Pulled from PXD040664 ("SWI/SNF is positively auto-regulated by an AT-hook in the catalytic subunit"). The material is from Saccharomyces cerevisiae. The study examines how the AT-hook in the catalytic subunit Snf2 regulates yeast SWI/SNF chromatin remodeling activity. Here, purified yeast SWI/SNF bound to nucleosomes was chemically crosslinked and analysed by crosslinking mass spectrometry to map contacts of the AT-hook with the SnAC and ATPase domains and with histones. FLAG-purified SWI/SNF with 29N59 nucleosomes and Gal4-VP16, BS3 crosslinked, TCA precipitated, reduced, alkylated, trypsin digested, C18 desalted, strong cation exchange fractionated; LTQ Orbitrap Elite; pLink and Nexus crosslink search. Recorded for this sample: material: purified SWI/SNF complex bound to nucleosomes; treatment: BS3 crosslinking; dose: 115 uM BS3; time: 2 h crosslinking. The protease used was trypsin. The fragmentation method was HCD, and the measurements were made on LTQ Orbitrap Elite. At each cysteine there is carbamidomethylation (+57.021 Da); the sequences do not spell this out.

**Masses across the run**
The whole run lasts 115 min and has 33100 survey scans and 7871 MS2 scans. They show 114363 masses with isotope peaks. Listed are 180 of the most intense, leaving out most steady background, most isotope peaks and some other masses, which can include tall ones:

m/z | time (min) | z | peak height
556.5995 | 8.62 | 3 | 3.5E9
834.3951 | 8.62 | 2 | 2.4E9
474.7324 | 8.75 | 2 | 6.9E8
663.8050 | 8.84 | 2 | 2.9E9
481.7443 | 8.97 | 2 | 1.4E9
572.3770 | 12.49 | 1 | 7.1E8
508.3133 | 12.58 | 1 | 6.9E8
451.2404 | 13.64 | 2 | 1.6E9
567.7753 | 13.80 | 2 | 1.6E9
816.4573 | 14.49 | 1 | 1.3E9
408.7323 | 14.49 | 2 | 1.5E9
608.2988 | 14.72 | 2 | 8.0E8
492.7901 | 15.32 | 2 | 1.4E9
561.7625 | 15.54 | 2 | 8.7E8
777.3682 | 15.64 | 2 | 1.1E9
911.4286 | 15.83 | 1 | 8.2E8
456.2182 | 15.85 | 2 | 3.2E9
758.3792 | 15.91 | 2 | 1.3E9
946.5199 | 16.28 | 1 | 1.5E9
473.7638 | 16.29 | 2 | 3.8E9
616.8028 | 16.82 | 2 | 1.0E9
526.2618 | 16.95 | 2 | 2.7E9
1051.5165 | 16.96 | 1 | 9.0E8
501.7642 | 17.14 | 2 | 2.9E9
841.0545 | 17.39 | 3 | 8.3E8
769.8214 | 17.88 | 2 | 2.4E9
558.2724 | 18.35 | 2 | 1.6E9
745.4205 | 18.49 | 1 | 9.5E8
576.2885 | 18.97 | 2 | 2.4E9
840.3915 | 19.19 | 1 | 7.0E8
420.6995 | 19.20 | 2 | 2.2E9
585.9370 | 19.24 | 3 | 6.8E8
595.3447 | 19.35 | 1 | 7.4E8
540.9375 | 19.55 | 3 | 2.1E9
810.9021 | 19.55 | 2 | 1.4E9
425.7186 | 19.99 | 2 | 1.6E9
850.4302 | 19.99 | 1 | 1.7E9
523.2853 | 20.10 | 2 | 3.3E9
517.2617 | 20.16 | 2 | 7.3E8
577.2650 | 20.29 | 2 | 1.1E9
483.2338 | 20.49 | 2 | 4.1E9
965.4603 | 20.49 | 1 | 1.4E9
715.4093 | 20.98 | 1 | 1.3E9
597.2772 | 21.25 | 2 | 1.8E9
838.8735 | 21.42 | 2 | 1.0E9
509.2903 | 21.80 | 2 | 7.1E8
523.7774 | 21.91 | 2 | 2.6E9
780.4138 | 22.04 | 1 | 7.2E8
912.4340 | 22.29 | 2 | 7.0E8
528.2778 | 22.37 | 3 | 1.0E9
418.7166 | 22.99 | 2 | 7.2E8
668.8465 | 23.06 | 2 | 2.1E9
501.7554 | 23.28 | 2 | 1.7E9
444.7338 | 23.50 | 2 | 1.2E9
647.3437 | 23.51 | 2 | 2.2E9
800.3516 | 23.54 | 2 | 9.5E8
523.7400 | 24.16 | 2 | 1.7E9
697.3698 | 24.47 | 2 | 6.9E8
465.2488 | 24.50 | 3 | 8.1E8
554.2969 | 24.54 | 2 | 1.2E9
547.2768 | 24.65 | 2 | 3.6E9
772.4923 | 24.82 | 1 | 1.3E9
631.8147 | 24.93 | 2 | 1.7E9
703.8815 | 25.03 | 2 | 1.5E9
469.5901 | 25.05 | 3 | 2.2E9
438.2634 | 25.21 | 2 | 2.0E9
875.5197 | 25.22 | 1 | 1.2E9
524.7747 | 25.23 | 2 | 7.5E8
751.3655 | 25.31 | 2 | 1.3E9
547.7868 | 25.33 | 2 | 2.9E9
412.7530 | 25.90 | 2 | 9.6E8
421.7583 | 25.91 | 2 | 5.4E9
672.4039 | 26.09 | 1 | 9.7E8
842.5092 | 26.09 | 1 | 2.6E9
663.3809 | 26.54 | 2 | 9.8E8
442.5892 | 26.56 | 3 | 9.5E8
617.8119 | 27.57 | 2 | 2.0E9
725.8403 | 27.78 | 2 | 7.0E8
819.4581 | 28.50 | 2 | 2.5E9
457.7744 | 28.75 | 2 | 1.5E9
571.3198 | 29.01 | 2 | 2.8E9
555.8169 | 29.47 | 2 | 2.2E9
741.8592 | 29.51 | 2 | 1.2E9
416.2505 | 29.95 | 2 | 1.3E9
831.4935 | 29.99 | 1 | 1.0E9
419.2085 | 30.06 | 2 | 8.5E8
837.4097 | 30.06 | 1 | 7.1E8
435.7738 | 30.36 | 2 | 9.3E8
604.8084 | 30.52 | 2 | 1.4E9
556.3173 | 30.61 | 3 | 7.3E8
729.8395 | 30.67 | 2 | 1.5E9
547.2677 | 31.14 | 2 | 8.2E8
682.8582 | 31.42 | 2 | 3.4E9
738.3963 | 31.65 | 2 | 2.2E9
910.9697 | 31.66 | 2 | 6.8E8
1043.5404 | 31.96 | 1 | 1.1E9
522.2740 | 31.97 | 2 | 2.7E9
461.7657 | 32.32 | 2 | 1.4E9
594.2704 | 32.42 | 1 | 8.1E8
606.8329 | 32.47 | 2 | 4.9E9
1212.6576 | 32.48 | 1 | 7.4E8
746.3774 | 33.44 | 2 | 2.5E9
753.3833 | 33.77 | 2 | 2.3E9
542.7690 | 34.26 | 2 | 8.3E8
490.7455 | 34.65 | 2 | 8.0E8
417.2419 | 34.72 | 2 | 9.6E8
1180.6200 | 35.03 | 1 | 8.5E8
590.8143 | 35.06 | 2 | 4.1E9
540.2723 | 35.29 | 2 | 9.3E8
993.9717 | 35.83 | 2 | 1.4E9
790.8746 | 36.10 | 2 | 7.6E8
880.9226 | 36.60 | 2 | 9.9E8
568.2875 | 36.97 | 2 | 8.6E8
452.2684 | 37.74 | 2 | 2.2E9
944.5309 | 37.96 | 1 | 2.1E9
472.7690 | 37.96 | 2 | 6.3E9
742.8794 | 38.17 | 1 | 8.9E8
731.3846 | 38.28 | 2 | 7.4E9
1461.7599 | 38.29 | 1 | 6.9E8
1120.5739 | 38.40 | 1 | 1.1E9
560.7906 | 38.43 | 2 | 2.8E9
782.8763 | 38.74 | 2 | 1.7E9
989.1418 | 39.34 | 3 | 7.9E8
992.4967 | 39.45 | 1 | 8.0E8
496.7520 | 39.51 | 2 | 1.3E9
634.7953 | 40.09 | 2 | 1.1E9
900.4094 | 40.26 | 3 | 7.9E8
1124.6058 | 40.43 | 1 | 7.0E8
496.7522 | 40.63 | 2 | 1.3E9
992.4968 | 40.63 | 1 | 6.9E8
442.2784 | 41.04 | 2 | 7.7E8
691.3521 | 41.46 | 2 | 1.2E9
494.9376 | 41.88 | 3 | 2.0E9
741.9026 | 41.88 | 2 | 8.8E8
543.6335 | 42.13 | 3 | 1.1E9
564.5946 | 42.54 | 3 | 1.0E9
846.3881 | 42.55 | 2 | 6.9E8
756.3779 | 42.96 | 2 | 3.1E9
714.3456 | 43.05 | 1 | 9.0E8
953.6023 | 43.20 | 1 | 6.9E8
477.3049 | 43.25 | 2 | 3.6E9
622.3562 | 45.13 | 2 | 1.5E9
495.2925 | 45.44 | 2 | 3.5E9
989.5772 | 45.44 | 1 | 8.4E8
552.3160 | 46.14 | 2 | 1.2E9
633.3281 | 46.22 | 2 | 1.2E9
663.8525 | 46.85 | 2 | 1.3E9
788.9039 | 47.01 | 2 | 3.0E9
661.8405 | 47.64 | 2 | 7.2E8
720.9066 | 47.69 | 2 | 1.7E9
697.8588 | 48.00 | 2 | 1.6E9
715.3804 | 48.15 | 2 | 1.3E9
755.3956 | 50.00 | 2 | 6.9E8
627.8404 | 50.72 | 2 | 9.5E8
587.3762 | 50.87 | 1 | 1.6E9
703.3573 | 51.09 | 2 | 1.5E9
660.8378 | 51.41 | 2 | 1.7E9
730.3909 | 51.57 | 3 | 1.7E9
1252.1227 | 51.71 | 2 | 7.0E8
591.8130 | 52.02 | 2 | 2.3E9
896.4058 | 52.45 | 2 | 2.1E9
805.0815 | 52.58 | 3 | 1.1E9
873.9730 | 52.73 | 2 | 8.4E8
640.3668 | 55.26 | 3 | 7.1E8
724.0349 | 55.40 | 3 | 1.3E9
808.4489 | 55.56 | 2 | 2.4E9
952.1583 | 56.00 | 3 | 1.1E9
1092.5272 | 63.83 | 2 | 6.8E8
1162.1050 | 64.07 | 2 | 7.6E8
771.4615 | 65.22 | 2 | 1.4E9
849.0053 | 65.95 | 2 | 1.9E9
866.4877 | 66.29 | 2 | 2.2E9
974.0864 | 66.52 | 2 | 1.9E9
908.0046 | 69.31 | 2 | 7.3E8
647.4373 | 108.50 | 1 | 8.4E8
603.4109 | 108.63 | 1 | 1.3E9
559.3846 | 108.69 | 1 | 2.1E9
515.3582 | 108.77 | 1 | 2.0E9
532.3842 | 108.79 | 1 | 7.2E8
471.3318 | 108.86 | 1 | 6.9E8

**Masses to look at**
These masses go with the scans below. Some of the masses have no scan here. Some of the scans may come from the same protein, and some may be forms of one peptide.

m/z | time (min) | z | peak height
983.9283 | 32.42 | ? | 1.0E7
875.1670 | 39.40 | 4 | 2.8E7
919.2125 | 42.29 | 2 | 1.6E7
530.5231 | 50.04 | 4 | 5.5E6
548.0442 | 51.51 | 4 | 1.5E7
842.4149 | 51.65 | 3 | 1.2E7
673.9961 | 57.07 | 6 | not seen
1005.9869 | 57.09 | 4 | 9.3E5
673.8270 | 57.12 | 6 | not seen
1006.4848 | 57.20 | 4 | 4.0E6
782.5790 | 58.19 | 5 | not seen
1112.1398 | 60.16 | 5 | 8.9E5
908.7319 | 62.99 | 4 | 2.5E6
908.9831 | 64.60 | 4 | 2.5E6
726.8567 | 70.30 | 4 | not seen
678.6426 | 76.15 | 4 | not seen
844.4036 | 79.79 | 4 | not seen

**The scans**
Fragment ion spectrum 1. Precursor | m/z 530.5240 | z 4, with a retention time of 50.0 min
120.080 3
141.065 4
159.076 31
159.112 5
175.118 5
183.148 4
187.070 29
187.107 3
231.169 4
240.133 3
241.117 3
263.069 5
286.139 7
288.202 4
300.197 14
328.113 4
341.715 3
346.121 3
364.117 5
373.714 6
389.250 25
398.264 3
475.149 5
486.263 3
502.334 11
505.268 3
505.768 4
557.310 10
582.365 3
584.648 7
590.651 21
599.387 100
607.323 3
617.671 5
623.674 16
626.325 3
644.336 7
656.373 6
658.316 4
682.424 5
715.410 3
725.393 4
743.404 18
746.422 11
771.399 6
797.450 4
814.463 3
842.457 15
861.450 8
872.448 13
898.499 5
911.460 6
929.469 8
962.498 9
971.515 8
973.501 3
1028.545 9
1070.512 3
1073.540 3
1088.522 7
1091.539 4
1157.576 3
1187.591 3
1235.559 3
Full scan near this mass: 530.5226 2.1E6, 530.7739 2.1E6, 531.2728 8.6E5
Candidate sequences:
- DAVTDRLASVETDM[Oxidation]PLTLR, probability 0.99
From: Regulatory protein GAL4 (GAL4, P04386)
Marked peaks:
120.080 3 ?
141.065 4 ?
159.076 31 a_2
159.112 5 SV-CO internal
175.118 5 y_1
183.148 4 ?
187.070 29 b_2
187.107 3 SV internal
231.169 4 ?
240.133 3 ?
241.117 3 ?
263.069 5 DM[Oxidation] internal
286.139 7 b_3
288.202 4 y_2
300.197 14 y_5++
328.113 4 ?
341.715 3 y_6-CH4SO++
346.121 3 ?
364.117 5 TDM[Oxidation] internal
373.714 6 y_6++
389.250 25 y_3
398.264 3 ?
475.149 5 ?
486.263 3 TDRL internal
502.334 11 y_4
505.268 3 ?
505.768 4 b_10-H2O++
557.310 10 ?
582.365 3 y_5-NH3
584.648 7 ?
590.651 21 ?
599.387 100 y_5
607.323 3 ?
617.671 5 ?
623.674 16 ?
626.325 3 ?
644.336 7 ?
656.373 6 ?
658.316 4 b_6
682.424 5 y_6-CH4SO
715.410 3 ?
725.393 4 ?
743.404 18 a_7
746.422 11 y_6
771.399 6 b_7
797.450 4 y_7-CH4SO
814.463 3 ?
842.457 15 ?
861.450 8 y_7
872.448 13 ?
898.499 5 y_8-CH4SO
911.460 6 b_9-H2O
929.469 8 b_9
962.498 9 y_8
971.515 8 ?
973.501 3 ?
1028.545 9 b_10
1070.512 3 ?
1073.540 3 ?
1088.522 7 ?
1091.539 4 y_9
1157.576 3 b_11
1187.591 3 ?
1235.559 3 ?

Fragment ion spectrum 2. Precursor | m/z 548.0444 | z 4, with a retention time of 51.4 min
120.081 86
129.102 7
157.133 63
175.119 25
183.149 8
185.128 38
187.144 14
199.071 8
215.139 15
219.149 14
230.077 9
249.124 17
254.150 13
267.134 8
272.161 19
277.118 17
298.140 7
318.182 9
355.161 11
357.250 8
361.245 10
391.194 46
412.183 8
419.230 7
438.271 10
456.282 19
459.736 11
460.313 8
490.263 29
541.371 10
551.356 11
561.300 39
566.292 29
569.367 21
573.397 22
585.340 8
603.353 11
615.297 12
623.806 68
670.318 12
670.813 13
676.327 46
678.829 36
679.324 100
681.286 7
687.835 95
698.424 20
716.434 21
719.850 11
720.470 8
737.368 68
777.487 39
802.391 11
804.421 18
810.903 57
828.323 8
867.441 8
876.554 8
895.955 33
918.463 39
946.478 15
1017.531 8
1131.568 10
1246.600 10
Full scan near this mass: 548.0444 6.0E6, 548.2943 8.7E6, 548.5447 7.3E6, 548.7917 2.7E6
Candidate sequences:
- ALLTGLFVQDNVNKDAVTDR, probability 0.99
From: Regulatory protein GAL4 (GAL4, P04386)
Marked peaks:
120.081 86 immonium F
129.102 7 ?
157.133 63 a_2
175.119 25 y_1
183.149 8 ?
185.128 38 b_2
187.144 14 LT-CO internal
199.071 8 ?
215.139 15 LT internal
219.149 14 ?
230.077 9 DN internal
249.124 17 ?
254.150 13 LTG-H2O internal
267.134 8 ?
272.161 19 LTG internal
277.118 17 ?
298.140 7 ?
318.182 9 GLF internal
355.161 11 ?
357.250 8 ?
361.245 10 ?
391.194 46 y_3
412.183 8 ?
419.230 7 TGLF internal
438.271 10 b_5-H2O
456.282 19 b_5
459.736 11 y_8++
460.313 8 ?
490.263 29 y_4
541.371 10 a_6
551.356 11 b_6-H2O
561.300 39 y_5
566.292 29 y_10++
569.367 21 b_6
573.397 22 ?
585.340 8 ?
603.353 11 ?
615.297 12 y_11-NH3++
623.806 68 y_11++
670.318 12 ?
670.813 13 ?
676.327 46 y_6
678.829 36 y_12-H2O++
679.324 100 y_12-NH3++
681.286 7 ?
687.835 95 y_12++
698.424 20 b_7-H2O
716.434 21 b_7
719.850 11 ?
720.470 8 ?
737.368 68 y_13++
777.487 39 ?
802.391 11 y_14-NH3++
804.421 18 y_7
810.903 57 y_14++
828.323 8 ?
867.441 8 y_15++
876.554 8 ?
895.955 33 y_16++
918.463 39 y_8
946.478 15 y_17++
1017.531 8 y_9
1131.568 10 y_10
1246.600 10 y_11

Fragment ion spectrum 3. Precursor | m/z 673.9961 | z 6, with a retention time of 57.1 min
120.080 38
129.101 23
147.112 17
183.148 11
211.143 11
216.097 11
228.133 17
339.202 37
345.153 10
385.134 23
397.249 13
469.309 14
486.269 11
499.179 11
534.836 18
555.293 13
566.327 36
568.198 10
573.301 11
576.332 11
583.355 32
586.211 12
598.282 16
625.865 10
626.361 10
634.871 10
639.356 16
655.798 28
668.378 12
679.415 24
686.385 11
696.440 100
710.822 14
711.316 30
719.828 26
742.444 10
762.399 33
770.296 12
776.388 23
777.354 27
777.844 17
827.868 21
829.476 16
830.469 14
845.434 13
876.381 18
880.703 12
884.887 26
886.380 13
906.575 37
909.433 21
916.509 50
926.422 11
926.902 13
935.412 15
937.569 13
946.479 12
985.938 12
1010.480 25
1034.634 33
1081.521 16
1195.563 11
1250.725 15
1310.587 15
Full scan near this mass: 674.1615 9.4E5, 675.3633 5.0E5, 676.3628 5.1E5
Candidate sequences:
- KLNLNLPLQFSLPNGDNSTTTNTDQN[Deamidated]NATM[Oxidation]GEETAKK at M+2, probability 0.90
From: Transcription regulatory protein SNF12 (SNF12, P53628)
Marked peaks:
120.080 38 immonium F
129.101 23 y_1-H2O
147.112 17 y_1
183.148 11 LP-CO internal
211.143 11 LP internal
216.097 11 TN internal
228.133 17 LN internal
339.202 37 b_3-NH3
345.153 10 ?
385.134 23 ?
397.249 13 b_7++
469.309 14 b_4
486.269 11 PLQF internal
499.179 11 ?
534.836 18 ?
555.293 13 ?
566.327 36 b_5-NH3
568.198 10 ?
573.301 11 PLQFS internal
576.332 11 y_5
583.355 32 b_5
586.211 12 ?
598.282 16 y_11++
625.865 10 b_11-H2O++
626.361 10 b_11-NH3++
634.871 10 b_11++
639.356 16 ?
655.798 28 y_12++
668.378 12 ?
679.415 24 b_6-NH3
686.385 11 PLQFSL internal
696.440 100 b_6
710.822 14 y_13-H2O++
711.316 30 y_13-NH3++
719.828 26 y_13++
742.444 10 ?
762.399 33 y_7
770.296 12 ?
776.388 23 ?
777.354 27 ?
777.844 17 ?
827.868 21 y_15++
829.476 16 ?
830.469 14 ?
845.434 13 y_8-CH4SO
876.381 18 y_16-NH3++
880.703 12 ?
884.887 26 y_16++
886.380 13 ?
906.575 37 b_8
909.433 21 y_8
916.509 50 ?
926.422 11 ?
926.902 13 y_17-NH3++
935.412 15 y_17++
937.569 13 ?
946.479 12 y_9-CH4SO
985.938 12 y_18++
1010.480 25 y_9
1034.634 33 b_9
1081.521 16 y_10
1195.563 11 y_11
1250.725 15 b_11-H2O
1310.587 15 y_12

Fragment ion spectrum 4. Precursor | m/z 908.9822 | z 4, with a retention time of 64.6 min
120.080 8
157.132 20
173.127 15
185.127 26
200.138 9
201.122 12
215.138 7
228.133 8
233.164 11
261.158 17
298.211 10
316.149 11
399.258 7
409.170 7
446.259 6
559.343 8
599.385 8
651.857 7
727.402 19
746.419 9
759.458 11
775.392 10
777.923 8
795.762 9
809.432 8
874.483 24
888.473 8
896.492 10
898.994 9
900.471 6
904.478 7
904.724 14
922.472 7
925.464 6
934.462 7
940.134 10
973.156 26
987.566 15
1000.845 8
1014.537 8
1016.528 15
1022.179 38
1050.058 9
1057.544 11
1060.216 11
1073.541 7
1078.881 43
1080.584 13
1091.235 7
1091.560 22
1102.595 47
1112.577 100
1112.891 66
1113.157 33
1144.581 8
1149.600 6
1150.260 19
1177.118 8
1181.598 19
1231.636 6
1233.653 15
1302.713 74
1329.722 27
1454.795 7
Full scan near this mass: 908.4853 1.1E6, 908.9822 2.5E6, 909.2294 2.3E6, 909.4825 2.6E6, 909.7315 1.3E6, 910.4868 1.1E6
Candidate sequences:
- ALLTGLFVQDNVN[Deamidated]KDAVTDRLASVETDM[Oxidation]PLTLR, probability 0.60
- ALLTGLFVQDNVNKDAVTDRLASVETDM[Oxidation]PLTLR at M+1, probability 0.20
Deamidation and a 13C precursor both add about 1 Da.
From: Regulatory protein GAL4 (GAL4, P04386), if the peptide is right
Marked peaks (best match):
120.080 8 immonium F
157.132 20 a_2
173.127 15 ?
185.127 26 b_2
200.138 9 ?
201.122 12 ?
215.138 7 ?
228.133 8 ?
233.164 11 ?
261.158 17 ?
298.211 10 b_3
316.149 11 VTD internal
399.258 7 b_4
409.170 7 ?
446.259 6 ?
559.343 8 ?
599.385 8 y_5
651.857 7 ?
727.402 19 ?
746.419 9 y_6
759.458 11 ?
775.392 10 ?
777.923 8 ?
795.762 9 ?
809.432 8 y_14++
874.483 24 ?
888.473 8 ?
896.492 10 ?
898.994 9 ?
900.471 6 b_17++
904.478 7 precursor-H2O++++
904.724 14 precursor-NH3++++
922.472 7 ?
925.464 6 ?
934.462 7 ?
940.134 10 y_25+++
973.156 26 y_26+++
987.566 15 ?
1000.845 8 ?
1014.537 8 ?
1016.528 15 ?
1022.179 38 y_27+++
1050.058 9 ?
1057.544 11 ?
1060.216 11 ?
1073.541 7 y_9-H2O
1078.881 43 y_29+++
1080.584 13 ?
1091.235 7 ?
1091.560 22 ?
1102.595 47 ?
1112.577 100 y_30+++
1112.891 66 ?
1113.157 33 ?
1144.581 8 ?
1149.600 6 y_21-CH4SO++
1150.260 19 y_31+++
1177.118 8 ?
1181.598 19 y_21++
1231.636 6 ?
1233.653 15 ?
1302.713 74 ?
1329.722 27 ?
1454.795 7 ?

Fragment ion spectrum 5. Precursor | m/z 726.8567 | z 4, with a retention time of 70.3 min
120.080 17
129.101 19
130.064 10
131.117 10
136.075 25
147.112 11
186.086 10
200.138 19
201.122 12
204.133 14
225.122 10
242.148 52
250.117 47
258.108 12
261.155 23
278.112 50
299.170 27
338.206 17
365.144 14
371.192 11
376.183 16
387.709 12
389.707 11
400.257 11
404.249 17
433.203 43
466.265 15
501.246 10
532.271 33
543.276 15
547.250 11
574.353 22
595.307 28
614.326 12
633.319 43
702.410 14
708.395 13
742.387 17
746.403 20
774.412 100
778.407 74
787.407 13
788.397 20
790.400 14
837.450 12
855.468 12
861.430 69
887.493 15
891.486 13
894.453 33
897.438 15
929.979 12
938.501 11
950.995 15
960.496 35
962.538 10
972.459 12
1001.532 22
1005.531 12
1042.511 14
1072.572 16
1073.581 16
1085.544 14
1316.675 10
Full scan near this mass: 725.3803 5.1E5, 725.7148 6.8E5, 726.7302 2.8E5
Candidate sequences:
- NYSPYYNTIDDLKDQIVDLTVGN[Deamidated]NK at M+1, probability 0.85
From: Keratin, type I cytoskeletal 9 (KRT9, P35527, Homo sapiens) (or a close relative), a common contaminant
Marked peaks:
120.080 17 ?
129.101 19 y_1-H2O
130.064 10 ?
131.117 10 ?
136.075 25 immonium Y
147.112 11 y_1
186.086 10 ?
200.138 19 ?
201.122 12 ?
204.133 14 ?
225.122 10 ?
242.148 52 ?
250.117 47 a_2
258.108 12 ?
261.155 23 y_2
278.112 50 b_2
299.170 27 ?
338.206 17 ?
365.144 14 b_3
371.192 11 ?
376.183 16 y_3
387.709 12 ?
389.707 11 ?
400.257 11 ?
404.249 17 ?
433.203 43 y_4
466.265 15 ?
501.246 10 ?
532.271 33 y_5
543.276 15 ?
547.250 11 ?
574.353 22 ?
595.307 28 ?
614.326 12 ?
633.319 43 y_6
702.410 14 ?
708.395 13 ?
742.387 17 ?
746.403 20 y_7
774.412 100 ?
778.407 74 ?
787.407 13 ?
788.397 20 ?
790.400 14 ?
837.450 12 ?
855.468 12 ?
861.430 69 y_8
887.493 15 ?
891.486 13 ?
894.453 33 y_16++
897.438 15 ?
929.979 12 ?
938.501 11 ?
950.995 15 y_17++
960.496 35 y_9
962.538 10 ?
972.459 12 b_16++
1001.532 22 ?
1005.531 12 ?
1042.511 14 ?
1072.572 16 ?
1073.581 16 y_10
1085.544 14 ?
1316.675 10 y_12

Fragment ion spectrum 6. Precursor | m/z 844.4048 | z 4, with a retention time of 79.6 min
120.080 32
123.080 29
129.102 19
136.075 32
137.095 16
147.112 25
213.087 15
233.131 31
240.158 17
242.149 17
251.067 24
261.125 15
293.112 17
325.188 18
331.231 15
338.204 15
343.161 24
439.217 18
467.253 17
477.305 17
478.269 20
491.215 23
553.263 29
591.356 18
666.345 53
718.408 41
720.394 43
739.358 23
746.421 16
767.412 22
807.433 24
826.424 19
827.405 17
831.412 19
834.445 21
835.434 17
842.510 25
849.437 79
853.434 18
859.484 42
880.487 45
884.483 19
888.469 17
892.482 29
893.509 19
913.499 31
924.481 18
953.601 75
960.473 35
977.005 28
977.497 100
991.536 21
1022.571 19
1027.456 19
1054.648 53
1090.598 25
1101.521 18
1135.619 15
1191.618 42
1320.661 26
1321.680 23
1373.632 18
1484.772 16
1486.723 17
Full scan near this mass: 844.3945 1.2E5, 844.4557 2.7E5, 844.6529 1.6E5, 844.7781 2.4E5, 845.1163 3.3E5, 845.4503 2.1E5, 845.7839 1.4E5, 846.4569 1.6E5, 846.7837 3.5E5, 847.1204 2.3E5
Candidate sequences:
- QVLDNLTM[Oxidation]EKSDLEMQYETLQEELM[Oxidation]ALK, probability 0.60
- QVLDNLTMEKSDLEM[Oxidation]QYETLQEELM[Oxidation]ALK, probability 0.25
The doubt is over which residue is modified.
From: Keratin, type I cytoskeletal 9 (KRT9, P35527, Homo sapiens) (or a close relative), a common contaminant
Marked peaks (best match):
120.080 32 ?
123.080 29 ?
129.102 19 y_1-H2O
136.075 32 immonium Y
137.095 16 ?
147.112 25 y_1
213.087 15 ?
233.131 31 ?
240.158 17 ?
242.149 17 ?
251.067 24 ?
261.125 15 ?
293.112 17 ?
325.188 18 ?
331.231 15 y_3
338.204 15 ?
343.161 24 LDN internal
439.217 18 b_4-NH3
467.253 17 ?
477.305 17 ?
478.269 20 y_4
491.215 23 LTM[Oxidation]E internal
553.263 29 b_5-NH3
591.356 18 y_5
666.345 53 b_6-NH3
718.408 41 ?
720.394 43 y_6
739.358 23 ?
746.421 16 ?
767.412 22 ?
807.433 24 ?
826.424 19 ?
827.405 17 ?
831.412 19 y_7-H2O
834.445 21 ?
835.434 17 ?
842.510 25 ?
849.437 79 y_7
853.434 18 ?
859.484 42 ?
880.487 45 ?
884.483 19 ?
888.469 17 ?
892.482 29 ?
893.509 19 ?
913.499 31 y_8-CH4SO
924.481 18 ?
953.601 75 ?
960.473 35 y_8-NH3
977.005 28 ?
977.497 100 y_8
991.536 21 ?
1022.571 19 ?
1027.456 19 ?
1054.648 53 ?
1090.598 25 y_9
1101.521 18 ?
1135.619 15 ?
1191.618 42 y_10
1320.661 26 y_11
1321.680 23 ?
1373.632 18 b_12-NH3
1484.772 16 ?
1486.723 17 b_13-NH3

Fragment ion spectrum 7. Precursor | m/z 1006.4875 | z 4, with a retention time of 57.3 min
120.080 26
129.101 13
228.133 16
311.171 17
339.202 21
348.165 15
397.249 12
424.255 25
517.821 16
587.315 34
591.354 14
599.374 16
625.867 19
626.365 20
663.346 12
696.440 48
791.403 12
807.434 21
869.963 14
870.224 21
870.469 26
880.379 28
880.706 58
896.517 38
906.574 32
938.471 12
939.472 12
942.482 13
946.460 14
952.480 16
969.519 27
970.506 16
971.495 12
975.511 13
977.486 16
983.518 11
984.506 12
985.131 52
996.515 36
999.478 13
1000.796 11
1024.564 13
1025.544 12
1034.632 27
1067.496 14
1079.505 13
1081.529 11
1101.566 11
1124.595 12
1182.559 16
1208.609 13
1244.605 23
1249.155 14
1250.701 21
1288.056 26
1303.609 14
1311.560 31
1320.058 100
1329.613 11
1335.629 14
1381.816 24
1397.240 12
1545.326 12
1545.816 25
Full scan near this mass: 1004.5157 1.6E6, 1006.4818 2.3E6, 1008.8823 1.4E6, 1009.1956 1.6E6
Candidate sequences:
- KLNLNLPLQFSLPNGDNSTTTNTDQNNATMGEETAKK at M+3, probability 0.25
- KLNLNLPLQFSLPNGDNSTTTN[Deamidated]TDQNNATMGEETAKK at M+2, probability 0.10
- KLNLNLPLQFSLPNGDNSTTTNTDQNN[Deamidated]ATMGEETAKK at M+2, probability 0.10
- KLNLNLPLQFSLPNGDNSTTTNTDQN[Deamidated]NATMGEETAKK at M+2, probability 0.10
Deamidation and a 13C precursor both add about 1 Da.
From: Transcription regulatory protein SNF12 (SNF12, P53628), if the peptide is right
Marked peaks (best match):
120.080 26 immonium F
129.101 13 y_1-H2O
228.133 16 ?
311.171 17 ?
339.202 21 b_3-NH3
348.165 15 ?
397.249 12 b_7++
424.255 25 ?
517.821 16 b_9++
587.315 34 ?
591.354 14 b_10++
599.374 16 ?
625.867 19 b_11-H2O++
626.365 20 b_11-H2O++ isotope
663.346 12 ?
696.440 48 b_6
791.403 12 ?
807.434 21 ?
869.963 14 ?
870.224 21 ?
870.469 26 ?
880.379 28 y_25+++
880.706 58 y_25+++ isotope
896.517 38 ?
906.574 32 b_8
938.471 12 ?
939.472 12 ?
942.482 13 ?
946.460 14 ?
952.480 16 ?
969.519 27 ?
970.506 16 ?
971.495 12 ?
975.511 13 ?
977.486 16 ?
983.518 11 b_18++
984.506 12 ?
985.131 52 ?
996.515 36 ?
999.478 13 ?
1000.796 11 ?
1024.564 13 ?
1025.544 12 ?
1034.632 27 b_9
1067.496 14 ?
1079.505 13 ?
1081.529 11 ?
1101.566 11 ?
1124.595 12 ?
1182.559 16 ?
1208.609 13 ?
1244.605 23 ?
1249.155 14 ?
1250.701 21 ?
1288.056 26 ?
1303.609 14 ?
1311.560 31 y_25-NH3++
1320.058 100 ?
1329.613 11 ?
1335.629 14 ?
1381.816 24 b_12
1397.240 12 ?
1545.326 12 ?
1545.816 25 ?

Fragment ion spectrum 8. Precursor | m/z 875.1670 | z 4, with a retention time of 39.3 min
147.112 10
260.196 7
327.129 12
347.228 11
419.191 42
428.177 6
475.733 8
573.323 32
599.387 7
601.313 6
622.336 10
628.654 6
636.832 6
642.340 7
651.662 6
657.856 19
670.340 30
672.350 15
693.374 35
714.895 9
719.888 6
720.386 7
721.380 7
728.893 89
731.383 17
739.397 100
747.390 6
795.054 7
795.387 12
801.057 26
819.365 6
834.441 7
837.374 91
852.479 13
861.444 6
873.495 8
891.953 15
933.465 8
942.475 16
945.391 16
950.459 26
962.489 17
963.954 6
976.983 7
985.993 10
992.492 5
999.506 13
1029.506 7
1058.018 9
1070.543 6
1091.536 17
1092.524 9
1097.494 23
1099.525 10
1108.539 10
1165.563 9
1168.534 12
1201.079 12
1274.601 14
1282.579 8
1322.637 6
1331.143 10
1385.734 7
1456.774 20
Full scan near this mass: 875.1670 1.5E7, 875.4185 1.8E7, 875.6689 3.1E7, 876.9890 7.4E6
Candidate sequences: no reliable match

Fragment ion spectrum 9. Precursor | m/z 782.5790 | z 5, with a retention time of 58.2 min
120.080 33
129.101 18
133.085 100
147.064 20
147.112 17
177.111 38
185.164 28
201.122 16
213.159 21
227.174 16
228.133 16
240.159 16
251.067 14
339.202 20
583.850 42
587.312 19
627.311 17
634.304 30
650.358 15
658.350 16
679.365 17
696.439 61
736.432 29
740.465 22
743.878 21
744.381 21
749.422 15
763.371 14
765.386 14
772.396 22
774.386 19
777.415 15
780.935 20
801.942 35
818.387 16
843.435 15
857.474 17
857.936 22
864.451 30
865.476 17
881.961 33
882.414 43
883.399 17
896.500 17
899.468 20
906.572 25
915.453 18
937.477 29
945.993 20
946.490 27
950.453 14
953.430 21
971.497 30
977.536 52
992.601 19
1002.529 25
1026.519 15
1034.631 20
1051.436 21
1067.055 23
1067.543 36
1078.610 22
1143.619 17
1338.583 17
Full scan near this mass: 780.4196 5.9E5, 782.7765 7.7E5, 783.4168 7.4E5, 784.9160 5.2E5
Candidate sequences:
- KLNLNLPLQFSLPN[Deamidated]GDNSTTTNTDQNNATM[Oxidation]GEETAK, probability 0.20
- KLNLNLPLQFSLPNGDNSTTTNTDQNNATM[Oxidation]GEETAK at M+1, probability 0.20
- KLNLNLPLQFSLPNGDNSTTTNTDQNN[Deamidated]ATM[Oxidation]GEETAK, probability 0.05
Deamidation and a 13C precursor both add about 1 Da.
From: Transcription regulatory protein SNF12 (SNF12, P53628), if the peptide is right
Marked peaks (best match):
120.080 33 immonium F
129.101 18 y_1-H2O
133.085 100 ?
147.064 20 ?
147.112 17 y_1
177.111 38 ?
185.164 28 ?
201.122 16 y_2-NH3
213.159 21 ?
227.174 16 ?
228.133 16 ?
240.159 16 ?
251.067 14 ?
339.202 20 b_3-NH3
583.850 42 ?
587.312 19 ?
627.311 17 ?
634.304 30 y_6
650.358 15 ?
658.350 16 ?
679.365 17 ?
696.439 61 b_6
736.432 29 ?
740.465 22 ?
743.878 21 ?
744.381 21 ?
749.422 15 ?
763.371 14 ?
765.386 14 ?
772.396 22 ?
774.386 19 ?
777.415 15 ?
780.935 20 ?
801.942 35 ?
818.387 16 y_8-CH4SO
843.435 15 ?
857.474 17 ?
857.936 22 ?
864.451 30 ?
865.476 17 ?
881.961 33 ?
882.414 43 ?
883.399 17 ?
896.500 17 ?
899.468 20 ?
906.572 25 b_8
915.453 18 ?
937.477 29 ?
945.993 20 ?
946.490 27 ?
950.453 14 ?
953.430 21 y_9
971.497 30 ?
977.536 52 ?
992.601 19 ?
1002.529 25 ?
1026.519 15 ?
1034.631 20 b_9
1051.436 21 ?
1067.055 23 ?
1067.543 36 ?
1078.610 22 ?
1143.619 17 ?
1338.583 17 ?

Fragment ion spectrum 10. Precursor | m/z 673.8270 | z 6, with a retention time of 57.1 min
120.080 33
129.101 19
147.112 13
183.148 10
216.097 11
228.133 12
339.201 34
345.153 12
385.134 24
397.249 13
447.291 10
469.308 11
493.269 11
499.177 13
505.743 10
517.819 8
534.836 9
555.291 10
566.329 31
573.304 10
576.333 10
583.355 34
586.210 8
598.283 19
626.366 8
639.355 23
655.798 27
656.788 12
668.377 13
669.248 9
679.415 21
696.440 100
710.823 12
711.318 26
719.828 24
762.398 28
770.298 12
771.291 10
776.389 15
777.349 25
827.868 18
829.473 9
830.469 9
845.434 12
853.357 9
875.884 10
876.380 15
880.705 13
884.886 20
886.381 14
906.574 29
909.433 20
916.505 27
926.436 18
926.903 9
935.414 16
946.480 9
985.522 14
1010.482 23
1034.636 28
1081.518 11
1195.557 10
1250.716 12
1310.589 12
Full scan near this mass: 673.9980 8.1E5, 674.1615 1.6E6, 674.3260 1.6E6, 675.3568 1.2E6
Candidate sequences:
- KLNLNLPLQFSLPN[Deamidated]GDNSTTTNTDQN[Deamidated]NATM[Oxidation]GEETAKK, probability 0.60
- KLNLNLPLQFSLPNGDNSTTTNTDQN[Deamidated]NATM[Oxidation]GEETAKK at M+1, probability 0.15
- KLNLNLPLQFSLPNGDN[Deamidated]STTTNTDQN[Deamidated]NATM[Oxidation]GEETAKK, probability 0.10
From: Transcription regulatory protein SNF12 (SNF12, P53628)
Marked peaks (best match):
120.080 33 immonium F
129.101 19 y_1-H2O
147.112 13 y_1
183.148 10 ?
216.097 11 TN internal
228.133 12 LN internal
339.201 34 b_3-NH3
345.153 12 ?
385.134 24 PN[Deamidated]GD internal
397.249 13 b_7++
447.291 10 y_4
469.308 11 b_4
493.269 11 ?
499.177 13 PN[Deamidated]GDN internal
505.743 10 y_9++
517.819 8 b_9++
534.836 9 ?
555.291 10 ?
566.329 31 b_5-NH3
573.304 10 PLQFS internal
576.333 10 y_5
583.355 34 b_5
586.210 8 PN[Deamidated]GDNS internal
598.283 19 y_11++
626.366 8 ?
639.355 23 ?
655.798 27 y_12++
656.788 12 ?
668.377 13 ?
669.248 9 ?
679.415 21 b_6-NH3
696.440 100 b_6
710.823 12 y_13-H2O++
711.318 26 y_13-NH3++
719.828 24 y_13++
762.398 28 y_7
770.298 12 ?
771.291 10 ?
776.389 15 ?
777.349 25 y_14++
827.868 18 y_15++
829.473 9 ?
830.469 9 ?
845.434 12 y_8-CH4SO
853.357 9 ?
875.884 10 y_16-H2O++
876.380 15 y_16-NH3++
880.705 13 ?
884.886 20 y_16++
886.381 14 y_25+++
906.574 29 b_8
909.433 20 y_8
916.505 27 ?
926.436 18 ?
926.903 9 y_17-NH3++
935.414 16 y_17++
946.480 9 y_9-CH4SO
985.522 14 ?
1010.482 23 y_9
1034.636 28 b_9
1081.518 11 y_10
1195.557 10 y_11
1250.716 12 b_11-H2O
1310.589 12 y_12

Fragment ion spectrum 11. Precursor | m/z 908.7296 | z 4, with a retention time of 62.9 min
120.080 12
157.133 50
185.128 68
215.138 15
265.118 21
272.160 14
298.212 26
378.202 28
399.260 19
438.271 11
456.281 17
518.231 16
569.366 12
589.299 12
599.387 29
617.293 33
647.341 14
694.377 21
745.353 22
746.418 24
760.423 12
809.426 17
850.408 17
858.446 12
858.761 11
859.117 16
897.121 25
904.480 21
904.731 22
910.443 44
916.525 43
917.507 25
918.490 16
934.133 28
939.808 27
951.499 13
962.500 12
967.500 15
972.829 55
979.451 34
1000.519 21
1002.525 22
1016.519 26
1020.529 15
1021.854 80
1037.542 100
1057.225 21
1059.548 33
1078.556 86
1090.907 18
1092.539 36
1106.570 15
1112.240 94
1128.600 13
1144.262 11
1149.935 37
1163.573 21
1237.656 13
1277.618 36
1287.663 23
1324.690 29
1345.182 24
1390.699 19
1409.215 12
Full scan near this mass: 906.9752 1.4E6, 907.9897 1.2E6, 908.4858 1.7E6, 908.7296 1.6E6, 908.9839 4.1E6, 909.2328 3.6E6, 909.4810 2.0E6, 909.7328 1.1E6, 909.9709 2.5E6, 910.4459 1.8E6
Compared with scan 1, this peptide measures about 1512.82 Da heavier. Shared peaks include that scan's y_5, y_6 and y_8.
Candidate sequences:
- ALLTGLFVQDNVNKDAVTDRLASVETDM[Oxidation]PLTLR, probability 0.90
From: Regulatory protein GAL4 (GAL4, P04386)
Marked peaks:
120.080 12 immonium F
157.133 50 a_2
185.128 68 b_2
215.138 15 LT internal
265.118 21 ?
272.160 14 LTG internal
298.212 26 b_3
378.202 28 ?
399.260 19 b_4
438.271 11 b_5-H2O
456.281 17 b_5
518.231 16 ?
569.366 12 b_6
589.299 12 ?
599.387 29 y_5
617.293 33 ?
647.341 14 ?
694.377 21 ?
745.353 22 ?
746.418 24 y_6
760.423 12 ?
809.426 17 y_14++
850.408 17 ?
858.446 12 ?
858.761 11 ?
859.117 16 ?
897.121 25 y_24+++
904.480 21 precursor-NH3++++
904.731 22 precursor-NH3++++ isotope
910.443 44 ?
916.525 43 ?
917.507 25 ?
918.490 16 ?
934.133 28 ?
939.808 27 y_25+++
951.499 13 ?
962.500 12 y_8
967.500 15 ?
972.829 55 y_26+++
979.451 34 ?
1000.519 21 ?
1002.525 22 y_18++
1016.519 26 ?
1020.529 15 ?
1021.854 80 y_27+++
1037.542 100 ?
1057.225 21 ?
1059.548 33 y_28+++
1078.556 86 y_29+++
1090.907 18 ?
1092.539 36 ?
1106.570 15 ?
1112.240 94 y_30+++
1128.600 13 ?
1144.262 11 ?
1149.935 37 y_31+++
1163.573 21 ?
1237.656 13 ?
1277.618 36 ?
1287.663 23 y_23++
1324.690 29 ?
1345.182 24 y_24++
1390.699 19 ?
1409.215 12 y_25++

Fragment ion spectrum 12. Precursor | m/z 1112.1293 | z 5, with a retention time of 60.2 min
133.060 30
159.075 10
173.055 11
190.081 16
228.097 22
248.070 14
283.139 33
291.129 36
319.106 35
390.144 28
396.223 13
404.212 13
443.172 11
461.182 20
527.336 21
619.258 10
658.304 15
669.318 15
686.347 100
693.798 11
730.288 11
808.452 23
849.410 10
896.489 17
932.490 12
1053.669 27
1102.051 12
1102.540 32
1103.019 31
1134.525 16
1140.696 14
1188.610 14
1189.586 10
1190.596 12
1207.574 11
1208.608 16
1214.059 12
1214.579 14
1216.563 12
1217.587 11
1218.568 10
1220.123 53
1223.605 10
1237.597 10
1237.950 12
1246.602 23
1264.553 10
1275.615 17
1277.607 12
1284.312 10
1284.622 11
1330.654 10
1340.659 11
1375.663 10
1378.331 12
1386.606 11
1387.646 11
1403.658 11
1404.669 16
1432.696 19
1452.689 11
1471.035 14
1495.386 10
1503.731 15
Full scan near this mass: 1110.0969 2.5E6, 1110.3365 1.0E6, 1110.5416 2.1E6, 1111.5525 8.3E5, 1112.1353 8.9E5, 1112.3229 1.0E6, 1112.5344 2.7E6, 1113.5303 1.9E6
Candidate sequences: no reliable match

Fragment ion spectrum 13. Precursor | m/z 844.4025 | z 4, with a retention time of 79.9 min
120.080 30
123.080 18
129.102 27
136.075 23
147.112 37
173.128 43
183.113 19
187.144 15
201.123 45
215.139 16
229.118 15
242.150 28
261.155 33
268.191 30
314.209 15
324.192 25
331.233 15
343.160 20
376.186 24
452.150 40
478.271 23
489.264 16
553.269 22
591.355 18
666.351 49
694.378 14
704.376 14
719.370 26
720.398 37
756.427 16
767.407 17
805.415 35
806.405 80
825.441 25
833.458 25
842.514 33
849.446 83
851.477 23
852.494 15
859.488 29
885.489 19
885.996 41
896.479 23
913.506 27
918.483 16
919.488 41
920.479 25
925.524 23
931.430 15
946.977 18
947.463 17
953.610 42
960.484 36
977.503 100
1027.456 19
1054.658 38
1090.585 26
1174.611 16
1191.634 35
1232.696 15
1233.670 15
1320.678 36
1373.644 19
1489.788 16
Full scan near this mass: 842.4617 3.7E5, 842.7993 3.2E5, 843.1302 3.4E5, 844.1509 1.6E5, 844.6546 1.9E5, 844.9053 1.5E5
Candidate sequences:
- QVLDNLTM[Oxidation]EKSDLEMQYETLQEELM[Oxidation]ALK, probability 0.55
- QVLDNLTMEKSDLEM[Oxidation]QYETLQEELM[Oxidation]ALK, probability 0.35
The doubt is over which residue is modified.
From: Keratin, type I cytoskeletal 9 (KRT9, P35527, Homo sapiens) (or a close relative), a common contaminant
Marked peaks (best match):
120.080 30 ?
123.080 18 ?
129.102 27 y_1-H2O
136.075 23 immonium Y
147.112 37 y_1
173.128 43 ?
183.113 19 ?
187.144 15 ?
201.123 45 ?
215.139 16 ?
229.118 15 ?
242.150 28 ?
261.155 33 ?
268.191 30 ?
314.209 15 y_3-NH3
324.192 25 b_3-NH3
331.233 15 y_3
343.160 20 LDN internal
376.186 24 ?
452.150 40 ?
478.271 23 y_4
489.264 16 ?
553.269 22 b_5-NH3
591.355 18 y_5
666.351 49 b_6-NH3
694.378 14 ?
704.376 14 ?
719.370 26 ?
720.398 37 y_6
756.427 16 ?
767.407 17 ?
805.415 35 ?
806.405 80 y_13++
825.441 25 ?
833.458 25 ?
842.514 33 ?
849.446 83 y_7
851.477 23 ?
852.494 15 ?
859.488 29 ?
885.489 19 ?
885.996 41 ?
896.479 23 ?
913.506 27 y_8-CH4SO
918.483 16 ?
919.488 41 ?
920.479 25 ?
925.524 23 ?
931.430 15 ?
946.977 18 ?
947.463 17 ?
953.610 42 ?
960.484 36 ?
977.503 100 y_8
1027.456 19 ?
1054.658 38 ?
1090.585 26 y_9
1174.611 16 y_10-NH3
1191.634 35 y_10
1232.696 15 ?
1233.670 15 ?
1320.678 36 y_11
1373.644 19 ?
1489.788 16 ?

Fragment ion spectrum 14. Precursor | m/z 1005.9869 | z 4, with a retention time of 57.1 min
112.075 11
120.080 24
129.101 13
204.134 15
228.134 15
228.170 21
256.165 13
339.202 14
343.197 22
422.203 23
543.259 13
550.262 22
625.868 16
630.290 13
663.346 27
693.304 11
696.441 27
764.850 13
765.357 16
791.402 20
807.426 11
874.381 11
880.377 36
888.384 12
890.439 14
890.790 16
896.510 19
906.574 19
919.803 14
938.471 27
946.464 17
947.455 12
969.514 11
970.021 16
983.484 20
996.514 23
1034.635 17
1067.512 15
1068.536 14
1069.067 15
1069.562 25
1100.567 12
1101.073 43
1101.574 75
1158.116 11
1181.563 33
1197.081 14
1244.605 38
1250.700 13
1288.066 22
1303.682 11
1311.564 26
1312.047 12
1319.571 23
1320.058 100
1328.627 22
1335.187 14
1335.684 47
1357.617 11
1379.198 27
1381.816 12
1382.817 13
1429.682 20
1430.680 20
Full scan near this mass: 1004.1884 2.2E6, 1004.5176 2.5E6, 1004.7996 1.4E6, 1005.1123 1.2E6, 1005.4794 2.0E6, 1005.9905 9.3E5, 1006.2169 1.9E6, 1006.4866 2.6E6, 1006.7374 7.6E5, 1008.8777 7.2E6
Candidate sequences: unassigned

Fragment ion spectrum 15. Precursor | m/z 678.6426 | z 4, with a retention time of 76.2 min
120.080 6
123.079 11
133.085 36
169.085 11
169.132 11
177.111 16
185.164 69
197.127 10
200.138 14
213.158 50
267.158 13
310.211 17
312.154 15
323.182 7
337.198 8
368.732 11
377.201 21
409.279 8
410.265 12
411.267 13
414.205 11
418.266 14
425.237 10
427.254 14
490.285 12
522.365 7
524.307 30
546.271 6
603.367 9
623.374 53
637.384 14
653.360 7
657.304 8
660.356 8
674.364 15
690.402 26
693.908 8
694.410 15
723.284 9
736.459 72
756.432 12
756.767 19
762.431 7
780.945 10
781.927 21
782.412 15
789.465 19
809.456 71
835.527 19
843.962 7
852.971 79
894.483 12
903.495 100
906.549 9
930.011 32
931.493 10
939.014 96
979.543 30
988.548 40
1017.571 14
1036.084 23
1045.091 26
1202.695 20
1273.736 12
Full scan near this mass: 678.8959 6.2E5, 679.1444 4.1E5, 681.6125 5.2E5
Candidate sequences:
- LVVDPVLVATSGSSLAGKDIVSLITEK, probability 0.99
From: Hydroxymethylpyrimidine/phosphomethylpyrimidine kinase THI20 (THI20, Q08224)
Marked peaks:
120.080 6 ?
123.079 11 ?
133.085 36 ?
169.085 11 ?
169.132 11 PV-CO internal
177.111 16 ?
185.164 69 a_2
197.127 10 PV internal
200.138 14 ?
213.158 50 b_2
267.158 13 ?
310.211 17 PVL internal
312.154 15 VDP internal
323.182 7 ?
337.198 8 ?
368.732 11 ?
377.201 21 y_3
409.279 8 PVLV internal
410.265 12 ?
411.267 13 ?
414.205 11 ?
418.266 14 ?
425.237 10 DPVL internal
427.254 14 b_4
490.285 12 y_4
522.365 7 ?
524.307 30 b_5
546.271 6 ?
603.367 9 y_5
623.374 53 b_6
637.384 14 ?
653.360 7 ?
657.304 8 ?
660.356 8 ?
674.364 15 ?
690.402 26 y_6
693.908 8 y_13++
694.410 15 ?
723.284 9 ?
736.459 72 b_7
756.432 12 ?
756.767 19 ?
762.431 7 y_23+++
780.945 10 y_15++
781.927 21 ?
782.412 15 ?
789.465 19 y_7
809.456 71 y_16++
835.527 19 b_8
843.962 7 y_17-H2O++
852.971 79 y_17++
894.483 12 y_18-H2O++
903.495 100 y_18++
906.549 9 ?
930.011 32 y_19-H2O++
931.493 10 ?
939.014 96 y_19++
979.543 30 y_20-H2O++
988.548 40 y_20++
1017.571 14 y_9
1036.084 23 y_21-H2O++
1045.091 26 y_21++
1202.695 20 y_11
1273.736 12 y_12

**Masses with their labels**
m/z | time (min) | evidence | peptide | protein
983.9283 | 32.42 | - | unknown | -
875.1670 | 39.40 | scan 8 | unknown | -
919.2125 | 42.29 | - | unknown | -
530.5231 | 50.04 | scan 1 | DAVTDRLASVETDM[Oxidation]PLTLR | GAL4
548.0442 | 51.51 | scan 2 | ALLTGLFVQDNVNKDAVTDR | GAL4
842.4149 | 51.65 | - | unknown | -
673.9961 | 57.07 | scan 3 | KLNLNLPLQFSLPNGDNSTTTNTDQN[Deamidated]NATM[Oxidation]GEETAKK at M+2 | SNF12
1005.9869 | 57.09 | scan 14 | unknown | -
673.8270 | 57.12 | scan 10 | KLNLNLPLQFSLPN[Deamidated]GDNSTTTNTDQN[Deamidated]NATM[Oxidation]GEETAKK (modification uncertain) | SNF12
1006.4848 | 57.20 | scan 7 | KLNLNLPLQFSLPNGDNSTTTNTDQNNATMGEETAKK at M+3 (only a guess) | SNF12, if the peptide is right
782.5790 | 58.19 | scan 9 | KLNLNLPLQFSLPN[Deamidated]GDNSTTTNTDQNNATM[Oxidation]GEETAK (only a guess) | SNF12, if the peptide is right
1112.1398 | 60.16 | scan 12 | unknown | -
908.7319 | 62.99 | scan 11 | ALLTGLFVQDNVNKDAVTDRLASVETDM[Oxidation]PLTLR | GAL4
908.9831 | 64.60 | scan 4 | ALLTGLFVQDNVN[Deamidated]KDAVTDRLASVETDM[Oxidation]PLTLR (uncertain) | GAL4, if the peptide is right
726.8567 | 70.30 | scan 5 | NYSPYYNTIDDLKDQIVDLTVGN[Deamidated]NK at M+1 | KRT9 of Homo sapiens (or a close relative), a contaminant
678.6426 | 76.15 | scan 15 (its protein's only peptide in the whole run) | LVVDPVLVATSGSSLAGKDIVSLITEK | THI20 (rests on one peptide)
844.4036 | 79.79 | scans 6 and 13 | QVLDNLTM[Oxidation]EKSDLEMQYETLQEELM[Oxidation]ALK (site uncertain) | KRT9 of Homo sapiens (or a close relative), a contaminant

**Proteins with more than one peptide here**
- Scans 1, 2 and 11: 3 peptides of Regulatory protein GAL4 (GAL4, P04386). These scans cover residues 91-123 of its 881 residues. Scan 4 may belong here too.
- Scans 5, 6 and 13: 2 peptides of Keratin, type I cytoskeletal 9 (KRT9, P35527, Homo sapiens), a common contaminant. These scans cover residues 200-224 and 262-289 of its 623 residues.